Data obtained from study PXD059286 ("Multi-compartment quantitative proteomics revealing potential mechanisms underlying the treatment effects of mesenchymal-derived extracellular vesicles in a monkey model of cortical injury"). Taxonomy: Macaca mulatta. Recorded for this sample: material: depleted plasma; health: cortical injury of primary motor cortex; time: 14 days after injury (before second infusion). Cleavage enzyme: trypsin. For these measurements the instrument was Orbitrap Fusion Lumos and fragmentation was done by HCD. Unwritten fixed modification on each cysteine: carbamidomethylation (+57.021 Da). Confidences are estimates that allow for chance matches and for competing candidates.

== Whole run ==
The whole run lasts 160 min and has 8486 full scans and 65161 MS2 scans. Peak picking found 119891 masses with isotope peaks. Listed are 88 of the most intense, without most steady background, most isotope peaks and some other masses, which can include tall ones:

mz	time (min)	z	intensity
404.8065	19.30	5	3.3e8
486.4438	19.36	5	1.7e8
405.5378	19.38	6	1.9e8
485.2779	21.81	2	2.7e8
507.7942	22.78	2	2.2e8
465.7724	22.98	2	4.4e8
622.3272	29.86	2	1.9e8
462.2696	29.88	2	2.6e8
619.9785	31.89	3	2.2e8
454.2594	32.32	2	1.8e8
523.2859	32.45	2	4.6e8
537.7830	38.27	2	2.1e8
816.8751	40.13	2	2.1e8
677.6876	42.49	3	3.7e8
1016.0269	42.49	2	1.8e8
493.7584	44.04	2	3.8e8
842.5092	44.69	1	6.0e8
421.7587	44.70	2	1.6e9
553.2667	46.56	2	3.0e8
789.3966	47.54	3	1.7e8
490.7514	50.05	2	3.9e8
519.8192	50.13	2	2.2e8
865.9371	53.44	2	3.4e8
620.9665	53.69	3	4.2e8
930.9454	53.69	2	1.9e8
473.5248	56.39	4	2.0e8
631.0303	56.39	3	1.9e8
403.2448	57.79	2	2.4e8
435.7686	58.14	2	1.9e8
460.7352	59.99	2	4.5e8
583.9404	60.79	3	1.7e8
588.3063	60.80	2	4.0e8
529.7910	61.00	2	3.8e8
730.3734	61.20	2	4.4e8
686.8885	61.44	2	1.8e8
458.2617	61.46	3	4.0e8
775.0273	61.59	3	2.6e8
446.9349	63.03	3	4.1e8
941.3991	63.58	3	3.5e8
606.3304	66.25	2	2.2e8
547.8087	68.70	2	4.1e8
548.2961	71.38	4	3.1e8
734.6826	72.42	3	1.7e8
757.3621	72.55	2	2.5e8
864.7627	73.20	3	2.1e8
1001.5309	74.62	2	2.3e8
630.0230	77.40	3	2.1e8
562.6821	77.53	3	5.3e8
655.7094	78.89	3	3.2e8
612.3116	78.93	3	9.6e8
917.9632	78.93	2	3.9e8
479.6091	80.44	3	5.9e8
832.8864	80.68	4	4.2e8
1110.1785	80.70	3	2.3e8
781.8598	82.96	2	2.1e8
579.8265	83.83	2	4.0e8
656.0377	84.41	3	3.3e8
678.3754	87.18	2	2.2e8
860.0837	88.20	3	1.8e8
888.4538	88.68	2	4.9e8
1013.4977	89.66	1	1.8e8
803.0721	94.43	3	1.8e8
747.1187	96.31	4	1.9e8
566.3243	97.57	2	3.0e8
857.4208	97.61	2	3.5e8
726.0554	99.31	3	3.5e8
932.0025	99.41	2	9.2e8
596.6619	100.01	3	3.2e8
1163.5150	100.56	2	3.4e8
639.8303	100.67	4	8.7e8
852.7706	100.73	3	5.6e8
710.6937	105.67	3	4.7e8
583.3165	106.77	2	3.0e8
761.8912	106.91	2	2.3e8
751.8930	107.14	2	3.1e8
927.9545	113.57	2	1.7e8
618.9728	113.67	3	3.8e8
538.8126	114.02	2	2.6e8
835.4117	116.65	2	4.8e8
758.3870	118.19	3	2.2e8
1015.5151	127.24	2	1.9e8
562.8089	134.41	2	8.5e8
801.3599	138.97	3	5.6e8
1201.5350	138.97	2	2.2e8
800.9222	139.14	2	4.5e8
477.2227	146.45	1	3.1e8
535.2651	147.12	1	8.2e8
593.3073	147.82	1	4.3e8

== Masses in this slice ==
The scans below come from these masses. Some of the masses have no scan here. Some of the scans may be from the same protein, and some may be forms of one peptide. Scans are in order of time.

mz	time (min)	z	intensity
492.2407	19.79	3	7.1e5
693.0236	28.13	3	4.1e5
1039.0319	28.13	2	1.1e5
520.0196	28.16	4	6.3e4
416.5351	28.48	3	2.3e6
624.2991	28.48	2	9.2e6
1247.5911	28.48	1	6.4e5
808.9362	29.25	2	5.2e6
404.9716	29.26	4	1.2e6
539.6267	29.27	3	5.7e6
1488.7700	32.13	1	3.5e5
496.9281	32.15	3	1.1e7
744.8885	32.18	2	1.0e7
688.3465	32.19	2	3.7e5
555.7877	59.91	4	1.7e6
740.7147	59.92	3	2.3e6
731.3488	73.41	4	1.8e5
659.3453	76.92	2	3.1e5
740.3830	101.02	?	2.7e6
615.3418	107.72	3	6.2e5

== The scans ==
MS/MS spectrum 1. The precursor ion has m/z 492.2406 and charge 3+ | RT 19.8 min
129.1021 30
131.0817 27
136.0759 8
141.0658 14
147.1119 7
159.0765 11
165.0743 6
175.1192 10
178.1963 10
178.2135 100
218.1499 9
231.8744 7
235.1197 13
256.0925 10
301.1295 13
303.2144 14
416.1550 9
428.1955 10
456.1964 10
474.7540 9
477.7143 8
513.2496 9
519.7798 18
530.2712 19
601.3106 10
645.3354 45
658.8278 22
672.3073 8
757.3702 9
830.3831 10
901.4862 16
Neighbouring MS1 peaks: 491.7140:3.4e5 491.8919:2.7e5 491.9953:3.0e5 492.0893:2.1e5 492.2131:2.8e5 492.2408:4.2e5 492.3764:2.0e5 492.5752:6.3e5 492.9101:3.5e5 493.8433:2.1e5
Best candidate: GTDYHKQPW[+15.9949]QAK
ID confidence: moderate
Competing matches: GTDYHKQP[+15.9949]WQAK (very low)
Positional isomers that this scan does not fully resolve.
Interpreted peaks (first sequence):
129.1021  y1-H2O
131.0817  a2
136.0759  Y immonium
141.0658  b2-H2O
147.1119  y1
159.0765  b2
218.1499  y2
256.0925  b3-H2O
301.1295  int(YH)
416.1550  int(DYH)
428.1955  int(QPW[+15.9949])
519.7798  y8++
530.2712  y4-H2O
601.3106  y9++
645.3354  y5
658.8278  y10++
830.3831  b7
901.4862  y7

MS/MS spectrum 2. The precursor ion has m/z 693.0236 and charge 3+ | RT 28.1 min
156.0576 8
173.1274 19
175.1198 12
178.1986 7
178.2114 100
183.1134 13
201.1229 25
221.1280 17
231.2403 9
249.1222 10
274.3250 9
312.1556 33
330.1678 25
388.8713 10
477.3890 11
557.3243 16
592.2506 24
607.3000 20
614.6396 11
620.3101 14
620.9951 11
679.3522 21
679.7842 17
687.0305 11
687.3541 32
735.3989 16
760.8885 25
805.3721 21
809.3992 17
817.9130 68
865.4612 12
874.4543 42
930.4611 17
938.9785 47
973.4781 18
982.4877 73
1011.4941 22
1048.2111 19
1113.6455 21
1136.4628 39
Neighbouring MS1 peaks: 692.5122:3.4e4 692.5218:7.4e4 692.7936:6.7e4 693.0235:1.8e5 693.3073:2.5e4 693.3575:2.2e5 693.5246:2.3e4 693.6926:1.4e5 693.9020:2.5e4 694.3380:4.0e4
Best candidate: LSEINYEDHKLKSGTNTK
ID confidence: very high
Interpreted peaks:
173.1274  a2
183.1134  b2-H2O
201.1229  b2
312.1556  b3-H2O
330.1678  b3
557.3243  y10++
607.3000  y6
679.3522  y12++
687.0305  parent-H2O+++
687.3541  parent-NH3+++
735.3989  y7
760.8885  y13++
809.3992  y14-NH3++
817.9130  y14++
865.4612  y15-H2O++
874.4543  y15++
930.4611  y16-NH3++
938.9785  y16++
973.4781  y17-H2O++
982.4877  y17++
1113.6455  y10

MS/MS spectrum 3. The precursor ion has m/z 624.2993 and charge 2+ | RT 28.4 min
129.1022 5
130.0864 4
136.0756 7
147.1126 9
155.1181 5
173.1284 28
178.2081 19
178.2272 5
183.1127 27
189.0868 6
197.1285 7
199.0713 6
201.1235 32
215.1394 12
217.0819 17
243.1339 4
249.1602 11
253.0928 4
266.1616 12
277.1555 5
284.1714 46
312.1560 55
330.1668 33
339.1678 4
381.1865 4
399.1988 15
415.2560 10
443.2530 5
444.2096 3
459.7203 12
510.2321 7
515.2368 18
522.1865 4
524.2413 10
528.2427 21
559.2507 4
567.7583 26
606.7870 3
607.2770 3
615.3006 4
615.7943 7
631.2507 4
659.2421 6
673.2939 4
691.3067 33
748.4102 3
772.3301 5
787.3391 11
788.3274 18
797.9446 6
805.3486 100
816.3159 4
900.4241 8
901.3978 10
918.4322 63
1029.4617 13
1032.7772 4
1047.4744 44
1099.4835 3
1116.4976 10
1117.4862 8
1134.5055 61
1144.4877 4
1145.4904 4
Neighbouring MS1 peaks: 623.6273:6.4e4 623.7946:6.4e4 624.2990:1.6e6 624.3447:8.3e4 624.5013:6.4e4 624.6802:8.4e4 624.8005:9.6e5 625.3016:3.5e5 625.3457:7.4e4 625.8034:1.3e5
Compared with scan 2, this peptide measures about 829.46 Da lighter. The peaks in common include that scan's b2 and b3. Moved by the same mass, divided by the ion's charge: that scan's y15++ to 459.7203 (y7++ here), y16++ to 524.2413 (y8++ here), y17++ to 567.7583 (y9++ here).
Best candidate: LSEINYEDHK
ID confidence: very high
Interpreted peaks:
129.1022  y1-H2O
130.0864  y1-NH3
136.0756  Y immonium
147.1126  y1
173.1284  a2
183.1127  b2-H2O
189.0868  int(SE-CO)
199.0713  int(SE-H2O)
201.1235  b2
215.1394  int(EI-CO)
217.0819  int(SE)
243.1339  int(EI)
253.0928  int(DH)
266.1616  y2-H2O
284.1714  y2
312.1560  b3-H2O
330.1668  b3
381.1865  y3-H2O
399.1988  y3
415.2560  a4
443.2530  b4
444.2096  int(SEIN)
459.7203  y7++
510.2321  y4-H2O
515.2368  y8-H2O++
522.1865  int(NYED)
524.2413  y8++
528.2427  y4
559.2507  y9-NH3++
567.7583  y9++
615.3006  parent-H2O++
673.2939  y5-H2O
691.3067  y5
787.3391  y6-H2O
788.3274  y6-NH3
805.3486  y6
900.4241  y7-H2O
901.3978  y7-NH3
918.4322  y7
1029.4617  y8-H2O
1047.4744  y8
1116.4976  y9-H2O
1117.4862  y9-NH3
1134.5055  y9

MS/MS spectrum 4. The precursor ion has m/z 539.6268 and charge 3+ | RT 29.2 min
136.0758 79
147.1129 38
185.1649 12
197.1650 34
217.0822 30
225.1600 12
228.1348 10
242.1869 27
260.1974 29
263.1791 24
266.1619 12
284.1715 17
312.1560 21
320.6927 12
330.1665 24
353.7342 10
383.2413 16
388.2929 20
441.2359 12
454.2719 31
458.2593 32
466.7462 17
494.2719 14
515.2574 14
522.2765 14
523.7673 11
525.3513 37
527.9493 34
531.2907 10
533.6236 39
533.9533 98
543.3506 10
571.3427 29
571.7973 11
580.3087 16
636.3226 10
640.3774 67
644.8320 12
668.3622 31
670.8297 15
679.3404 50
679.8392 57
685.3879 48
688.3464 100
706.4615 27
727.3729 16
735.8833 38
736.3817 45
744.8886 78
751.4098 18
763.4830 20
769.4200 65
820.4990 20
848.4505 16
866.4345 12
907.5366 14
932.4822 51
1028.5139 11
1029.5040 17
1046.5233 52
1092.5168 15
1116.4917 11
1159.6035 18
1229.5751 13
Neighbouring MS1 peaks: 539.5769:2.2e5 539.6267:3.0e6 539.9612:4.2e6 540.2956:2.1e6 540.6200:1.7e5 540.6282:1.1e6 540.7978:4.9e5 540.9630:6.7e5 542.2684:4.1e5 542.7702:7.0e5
Best candidate: KLSEINYEDHKLK
ID confidence: very high
Interpreted peaks:
136.0758  Y immonium
147.1129  y1
217.0822  int(SE)
225.1600  b2-NH3
228.1348  int(IN)
242.1869  b2
260.1974  y2
263.1791  y4++
266.1619  int(HK)
312.1560  int(LSE-H2O)
320.6927  y5++
330.1665  int(LSE)
388.2929  y3
441.2359  b4-NH3
458.2593  b4
466.7462  y7++
494.2719  int(DHKL)
515.2574  y8-NH3++
523.7673  y8++
525.3513  y4
533.6236  parent-H2O+++
533.9533  parent-NH3+++
543.3506  a5
571.3427  b5
571.7973  y9-NH3++
580.3087  y9++
636.3226  y10-NH3++
640.3774  y5
644.8320  y10++
668.3622  b6-NH3
670.8297  b11-NH3++
679.3404  b11++
679.8392  y11-NH3++
685.3879  b6
688.3464  y11++
727.3729  b12-NH3++
735.8833  b12++
736.3817  y12-NH3++
744.8886  y12++
751.4098  y6-H2O
769.4200  y6
848.4505  b7
932.4822  y7
1028.5139  y8-H2O
1029.5040  y8-NH3
1046.5233  y8
1092.5168  b9
1159.6035  y9
1229.5751  b10

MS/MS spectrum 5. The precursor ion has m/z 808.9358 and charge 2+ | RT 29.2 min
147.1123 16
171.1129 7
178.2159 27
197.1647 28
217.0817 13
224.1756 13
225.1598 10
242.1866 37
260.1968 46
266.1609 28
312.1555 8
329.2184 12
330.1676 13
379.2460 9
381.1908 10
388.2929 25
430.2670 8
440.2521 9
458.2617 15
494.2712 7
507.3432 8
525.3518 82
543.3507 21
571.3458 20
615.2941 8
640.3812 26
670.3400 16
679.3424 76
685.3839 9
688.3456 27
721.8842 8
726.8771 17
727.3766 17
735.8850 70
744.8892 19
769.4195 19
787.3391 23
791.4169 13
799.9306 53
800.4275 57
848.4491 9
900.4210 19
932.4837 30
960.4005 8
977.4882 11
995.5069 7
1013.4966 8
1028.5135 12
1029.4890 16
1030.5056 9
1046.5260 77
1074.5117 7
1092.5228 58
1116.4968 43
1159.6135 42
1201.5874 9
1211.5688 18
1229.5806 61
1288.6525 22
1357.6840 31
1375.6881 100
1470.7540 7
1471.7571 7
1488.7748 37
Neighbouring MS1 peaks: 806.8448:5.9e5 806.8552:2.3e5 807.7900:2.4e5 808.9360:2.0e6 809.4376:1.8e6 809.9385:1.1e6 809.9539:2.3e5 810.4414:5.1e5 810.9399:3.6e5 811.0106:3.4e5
Same neutral mass as scan 4, in a different charge state and at about the same time. The peaks in common include that scan's y4, y5, y6, y7, y8, y9, y11++ and y12++.
Best candidate: KLSEINYEDHKLK
ID confidence: very high
Interpreted peaks:
147.1123  y1
217.0817  int(SE)
224.1756  b2-H2O
225.1598  b2-NH3
242.1866  b2
260.1968  y2
266.1609  int(HK)
312.1555  int(LSE-H2O)
329.2184  b3
330.1676  int(LSE)
379.2460  int(HKL)
381.1908  int(DHK)
388.2929  y3
430.2670  a4
440.2521  b4-H2O
458.2617  b4
494.2712  int(DHKL)
507.3432  y4-H2O
525.3518  y4
543.3507  a5
571.3458  b5
615.2941  b10++
640.3812  y5
670.3400  b11-H2O++
679.3424  b11++
685.3839  b6
688.3456  y11++
726.8771  b12-H2O++
727.3766  b12-NH3++
735.8850  b12++
744.8892  y12++
769.4195  y6
799.9306  parent-H2O++
800.4275  parent-NH3++
848.4491  b7
932.4837  y7
977.4882  b8
1028.5135  y8-H2O
1046.5260  y8
1074.5117  b9-H2O
1092.5228  b9
1159.6135  y9
1201.5874  a10
1211.5688  b10-H2O
1229.5806  b10
1288.6525  y10
1357.6840  b11
1375.6881  y11
1470.7540  b12
1471.7571  y12-NH3
1488.7748  y12

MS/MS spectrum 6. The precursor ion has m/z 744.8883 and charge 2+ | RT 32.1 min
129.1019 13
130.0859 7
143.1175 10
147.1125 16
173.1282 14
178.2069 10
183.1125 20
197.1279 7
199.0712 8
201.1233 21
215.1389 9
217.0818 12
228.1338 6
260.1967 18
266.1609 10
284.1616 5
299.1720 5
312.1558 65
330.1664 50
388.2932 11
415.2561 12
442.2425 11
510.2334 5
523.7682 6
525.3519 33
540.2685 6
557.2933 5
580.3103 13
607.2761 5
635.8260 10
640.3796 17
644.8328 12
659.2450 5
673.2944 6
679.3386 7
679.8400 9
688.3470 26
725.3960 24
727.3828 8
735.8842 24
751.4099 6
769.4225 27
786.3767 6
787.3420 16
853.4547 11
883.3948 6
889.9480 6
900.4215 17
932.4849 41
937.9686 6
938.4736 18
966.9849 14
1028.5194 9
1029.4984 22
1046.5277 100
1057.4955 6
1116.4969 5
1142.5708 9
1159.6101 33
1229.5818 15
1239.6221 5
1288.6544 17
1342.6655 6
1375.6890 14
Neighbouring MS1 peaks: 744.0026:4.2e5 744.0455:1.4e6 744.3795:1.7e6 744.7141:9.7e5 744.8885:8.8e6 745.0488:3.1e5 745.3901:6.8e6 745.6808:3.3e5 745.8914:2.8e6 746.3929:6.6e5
Relative to scan 5, this peptide measures about 128.10 Da lighter. Recurring here: that scan's y5, y6, y7, y8, y9, y10, y11 and y11++. Shifted by that mass: that scan's b3 to 201.1233 (b2 here), b4 to 330.1664 (b3 here), b6 to 557.2933 (b5 here), b11 to 1229.5818 (b10 here), b12 to 1342.6655 (b11 here).
Best candidate: LSEINYEDHKLK
ID confidence: very high
Interpreted peaks:
129.1019  y1-H2O
130.0859  y1-NH3
147.1125  y1
173.1282  a2
183.1125  b2-H2O
199.0712  int(SE-H2O)
201.1233  b2
217.0818  int(SE)
228.1338  int(IN)
260.1967  y2
266.1609  int(HK)
312.1558  b3-H2O
330.1664  b3
388.2932  y3
510.2334  int(EDHK)
523.7682  y8++
525.3519  y4
540.2685  b5-NH3
557.2933  b5
580.3103  y9++
635.8260  y10-H2O++
640.3796  y5
644.8328  y10++
679.3386  y11-H2O++
679.8400  y11-NH3++
688.3470  y11++
735.8842  parent-H2O++
751.4099  y6-H2O
769.4225  y6
932.4849  y7
1028.5194  y8-H2O
1029.4984  y8-NH3
1046.5277  y8
1159.6101  y9
1229.5818  b10
1288.6544  y10
1342.6655  b11
1375.6890  y11

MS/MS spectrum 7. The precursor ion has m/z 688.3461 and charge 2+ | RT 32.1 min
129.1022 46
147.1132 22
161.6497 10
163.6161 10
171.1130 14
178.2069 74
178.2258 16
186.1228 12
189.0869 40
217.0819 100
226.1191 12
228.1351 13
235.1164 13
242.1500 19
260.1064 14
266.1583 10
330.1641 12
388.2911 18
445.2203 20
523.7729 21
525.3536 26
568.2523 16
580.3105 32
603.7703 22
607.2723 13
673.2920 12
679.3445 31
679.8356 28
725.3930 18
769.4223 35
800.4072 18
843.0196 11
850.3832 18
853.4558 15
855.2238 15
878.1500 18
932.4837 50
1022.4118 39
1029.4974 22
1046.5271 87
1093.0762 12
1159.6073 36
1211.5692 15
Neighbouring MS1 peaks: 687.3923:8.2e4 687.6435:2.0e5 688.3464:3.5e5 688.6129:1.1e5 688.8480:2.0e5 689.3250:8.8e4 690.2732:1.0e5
Relative to scan 6, this peptide measures about 113.08 Da lighter. The two peak together, so the shorter may have broken off the longer in the ion source. The peaks in common include that scan's y3, y4, y6, y7, y8, y8++, y9 and y9++. Moved by the same mass: scan 6's b3 to 217.0819 (b2 here).
Best candidate: SEINYEDHKLK
ID confidence: very high
Interpreted peaks:
129.1022  y1-H2O
147.1132  y1
189.0869  a2
217.0819  b2
228.1351  int(IN)
330.1641  b3
388.2911  y3
523.7729  y8++
525.3536  y4
580.3105  y9++
607.2723  b5
679.3445  parent-H2O++
679.8356  parent-NH3++
769.4223  y6
932.4837  y7
1029.4974  y8-NH3
1046.5271  y8
1159.6073  y9
1211.5692  b10-H2O

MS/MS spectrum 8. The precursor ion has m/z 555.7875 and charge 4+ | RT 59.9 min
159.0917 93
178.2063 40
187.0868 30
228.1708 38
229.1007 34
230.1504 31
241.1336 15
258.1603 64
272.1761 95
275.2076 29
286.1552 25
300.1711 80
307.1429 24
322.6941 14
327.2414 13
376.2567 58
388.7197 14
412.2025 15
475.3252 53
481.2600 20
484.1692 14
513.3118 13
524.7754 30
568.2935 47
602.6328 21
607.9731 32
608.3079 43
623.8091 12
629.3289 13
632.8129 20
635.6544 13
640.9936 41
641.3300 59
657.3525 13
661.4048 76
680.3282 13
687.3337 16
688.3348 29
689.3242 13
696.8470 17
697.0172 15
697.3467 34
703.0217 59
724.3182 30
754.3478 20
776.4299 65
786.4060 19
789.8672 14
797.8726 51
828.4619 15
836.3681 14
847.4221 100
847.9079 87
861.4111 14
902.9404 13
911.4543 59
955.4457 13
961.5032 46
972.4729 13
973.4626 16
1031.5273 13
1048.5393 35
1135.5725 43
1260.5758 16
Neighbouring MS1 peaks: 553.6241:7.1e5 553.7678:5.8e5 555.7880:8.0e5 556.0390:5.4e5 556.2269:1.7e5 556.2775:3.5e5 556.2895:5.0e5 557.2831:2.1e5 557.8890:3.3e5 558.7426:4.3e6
Best candidate: IWVKVSDQESSNADWVTKK
ID confidence: very high
Interpreted peaks:
159.0917  W immonium
228.1708  int(VK)
230.1504  int(TK)
258.1603  int(WV-CO)
272.1761  a2
275.2076  y2
286.1552  int(WV)
300.1711  b2
322.6941  y5-NH3++
327.2414  int(VKV)
376.2567  y3
388.7197  y6++
475.3252  y4
481.2600  y8++
524.7754  y9++
568.2935  y10++
607.9731  y16+++
608.3079  y16+++ M+1
623.8091  y11-H2O++
632.8129  y11++
640.9936  y17+++
641.3300  y17+++ M+1
661.4048  y5
687.3337  b12++
688.3348  y12-NH3++
696.8470  y12++
703.0217  y18+++
754.3478  y13++
776.4299  y6
797.8726  y14++
828.4619  b7
902.9404  y16-NH3++
911.4543  y16++
961.5032  y8
973.4626  b17++
1031.5273  y9-NH3
1048.5393  y9
1135.5725  y10

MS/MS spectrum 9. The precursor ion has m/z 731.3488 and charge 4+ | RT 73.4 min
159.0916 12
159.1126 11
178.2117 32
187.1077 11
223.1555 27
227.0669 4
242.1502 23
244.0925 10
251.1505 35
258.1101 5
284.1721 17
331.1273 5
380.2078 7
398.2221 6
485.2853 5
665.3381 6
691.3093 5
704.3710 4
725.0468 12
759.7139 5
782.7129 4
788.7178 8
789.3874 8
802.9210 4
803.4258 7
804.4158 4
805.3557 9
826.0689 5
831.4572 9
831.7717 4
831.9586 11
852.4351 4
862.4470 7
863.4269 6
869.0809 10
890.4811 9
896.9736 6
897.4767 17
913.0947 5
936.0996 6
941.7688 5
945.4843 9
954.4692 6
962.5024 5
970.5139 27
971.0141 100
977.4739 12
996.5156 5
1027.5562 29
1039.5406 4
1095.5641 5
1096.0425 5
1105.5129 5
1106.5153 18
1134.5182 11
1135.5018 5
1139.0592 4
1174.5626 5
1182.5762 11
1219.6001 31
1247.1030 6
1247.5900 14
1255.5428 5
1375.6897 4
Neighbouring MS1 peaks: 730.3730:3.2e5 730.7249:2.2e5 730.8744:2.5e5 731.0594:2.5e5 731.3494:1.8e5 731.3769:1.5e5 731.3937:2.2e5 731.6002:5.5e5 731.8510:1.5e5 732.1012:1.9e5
Against scan 3, the neutral mass is about 1674.78 Da heavier. The peaks in common include scan 3's y2, y5, y6 and y9.
Best candidate: VSDQESSNADWVTKKLSEINYEDHK
ID confidence: very high
Interpreted peaks:
159.0916  W immonium
159.1126  a2
187.1077  b2
284.1721  y2
331.1273  int(SDQ)
691.3093  y5
759.7139  y19+++
788.7178  y20+++
802.9210  y13++
803.4258  y13++ M+1
805.3557  y6
852.4351  y14++
941.7688  y24+++
945.4843  y15++
1095.5641  y18++
1134.5182  y9
1139.0592  y19++
1182.5762  y20++
1247.1030  y21++
1247.5900  y10
1375.6897  y11

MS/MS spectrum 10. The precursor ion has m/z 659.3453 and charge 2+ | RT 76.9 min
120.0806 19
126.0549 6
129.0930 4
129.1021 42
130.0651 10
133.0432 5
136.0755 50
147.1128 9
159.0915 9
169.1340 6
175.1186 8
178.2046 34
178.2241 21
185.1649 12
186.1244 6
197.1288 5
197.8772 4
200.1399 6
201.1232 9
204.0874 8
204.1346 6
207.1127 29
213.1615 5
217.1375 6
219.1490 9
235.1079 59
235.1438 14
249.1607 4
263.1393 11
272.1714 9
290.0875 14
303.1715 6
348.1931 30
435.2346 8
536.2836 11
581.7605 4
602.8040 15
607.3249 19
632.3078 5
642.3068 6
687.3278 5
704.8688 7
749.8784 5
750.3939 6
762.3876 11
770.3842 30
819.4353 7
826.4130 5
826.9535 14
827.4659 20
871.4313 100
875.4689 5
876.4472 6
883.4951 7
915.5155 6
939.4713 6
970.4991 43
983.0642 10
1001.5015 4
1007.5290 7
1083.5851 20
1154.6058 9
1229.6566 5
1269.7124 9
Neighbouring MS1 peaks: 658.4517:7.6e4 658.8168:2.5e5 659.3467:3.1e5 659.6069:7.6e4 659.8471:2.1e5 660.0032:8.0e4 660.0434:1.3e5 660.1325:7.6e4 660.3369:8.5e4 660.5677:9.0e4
Best candidate: YALVTYATYPR
ID confidence: very high
Interpreted peaks:
136.0755  Y immonium
175.1186  y1
185.1649  int(LV-CO)
201.1232  int(VT)
207.1127  a2
213.1615  int(LV)
235.1079  b2
272.1714  y2
348.1931  b3
435.2346  y3
536.2836  y4
607.3249  y5
770.3842  y6
871.4313  y7
970.4991  y8
1083.5851  y9

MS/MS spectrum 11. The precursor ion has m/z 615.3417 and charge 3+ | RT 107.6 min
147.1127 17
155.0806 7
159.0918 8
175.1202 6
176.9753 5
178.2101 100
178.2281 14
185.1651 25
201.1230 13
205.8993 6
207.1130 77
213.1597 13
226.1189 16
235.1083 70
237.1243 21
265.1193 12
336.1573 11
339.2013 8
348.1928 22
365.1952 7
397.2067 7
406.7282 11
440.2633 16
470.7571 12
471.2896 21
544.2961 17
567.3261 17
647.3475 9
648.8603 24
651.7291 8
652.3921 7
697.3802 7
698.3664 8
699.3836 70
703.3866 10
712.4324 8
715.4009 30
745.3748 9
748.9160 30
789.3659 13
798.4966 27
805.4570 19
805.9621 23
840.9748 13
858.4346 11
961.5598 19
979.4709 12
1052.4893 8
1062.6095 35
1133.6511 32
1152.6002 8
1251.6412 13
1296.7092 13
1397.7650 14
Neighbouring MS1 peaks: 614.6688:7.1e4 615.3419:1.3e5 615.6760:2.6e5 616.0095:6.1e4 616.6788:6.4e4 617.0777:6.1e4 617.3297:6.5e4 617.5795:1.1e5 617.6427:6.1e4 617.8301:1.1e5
Against scan 10, this peptide measures about 526.33 Da heavier. Shared peaks include that scan's b2 and b3. Shifted by that mass: scan 10's y2 to 798.4966 (y6 here), y3 to 961.5598 (y7 here), y4 to 1062.6095 (y8 here), y5 to 1133.6511 (y9 here), y6 to 1296.7092 (y10 here).
Best candidate: YALVTYATYPRIWVK
ID confidence: very high
Interpreted peaks:
147.1127  y1
159.0918  W immonium
185.1651  int(LV-CO)
201.1230  int(VT)
207.1130  a2
213.1597  int(LV)
235.1083  b2
237.1243  int(TY-CO)
265.1193  int(TY)
336.1573  int(TYA)
348.1928  b3
567.3261  y9++
648.8603  y10++
652.3921  int(PRIWV)
698.3664  b12-NH3++
699.3836  y11++
748.9160  y12++
798.4966  y6
805.4570  y13++
805.9621  y13++ M+1
840.9748  y14++
961.5598  y7
1062.6095  y8
1133.6511  y9
1296.7092  y10
1397.7650  y11

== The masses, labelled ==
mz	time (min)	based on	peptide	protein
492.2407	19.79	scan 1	GTDYHKQPW[+15.9949]QAK (uncertain)	Complement C2 (F6YJW2), if the peptide is right
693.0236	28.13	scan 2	LSEINYEDHKLKSGTNTK	Complement C2 (F6YJW2)
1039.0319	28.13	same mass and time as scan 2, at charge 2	LSEINYEDHKLKSGTNTK	Complement C2 (F6YJW2)
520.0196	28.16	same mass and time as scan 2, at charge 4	LSEINYEDHKLKSGTNTK	Complement C2 (F6YJW2)
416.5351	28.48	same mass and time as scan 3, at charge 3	LSEINYEDHK	Complement C2 (F6YJW2)
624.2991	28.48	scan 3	LSEINYEDHK	Complement C2 (F6YJW2)
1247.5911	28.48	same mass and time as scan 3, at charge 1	LSEINYEDHK	Complement C2 (F6YJW2)
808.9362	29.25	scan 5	KLSEINYEDHKLK	Complement C2 (F6YJW2)
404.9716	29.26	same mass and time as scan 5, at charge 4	KLSEINYEDHKLK	Complement C2 (F6YJW2)
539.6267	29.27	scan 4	KLSEINYEDHKLK	Complement C2 (F6YJW2)
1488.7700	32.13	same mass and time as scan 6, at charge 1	LSEINYEDHKLK	Complement C2 (F6YJW2)
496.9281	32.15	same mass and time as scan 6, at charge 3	LSEINYEDHKLK	Complement C2 (F6YJW2)
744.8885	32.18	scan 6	LSEINYEDHKLK	Complement C2 (F6YJW2)
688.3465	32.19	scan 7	SEINYEDHKLK	Complement C2 (F6YJW2)
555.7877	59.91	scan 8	IWVKVSDQESSNADWVTKK	Complement C2 (F6YJW2)
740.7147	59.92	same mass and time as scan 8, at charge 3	IWVKVSDQESSNADWVTKK	Complement C2 (F6YJW2)
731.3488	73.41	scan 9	VSDQESSNADWVTKKLSEINYEDHK	Complement C2 (F6YJW2)
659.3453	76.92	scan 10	YALVTYATYPR	Complement C2 (F6YJW2)
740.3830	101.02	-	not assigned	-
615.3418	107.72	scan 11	YALVTYATYPRIWVK	Complement C2 (F6YJW2)

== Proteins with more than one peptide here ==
- Scans 2, 3, 4, 5, 6, 7, 8, 9, 10 and 11: 9 peptides of Complement C2 (C2, F6YJW2). These scans cover residues 811-858 of its 1265 residues. Scan 1 may belong here too.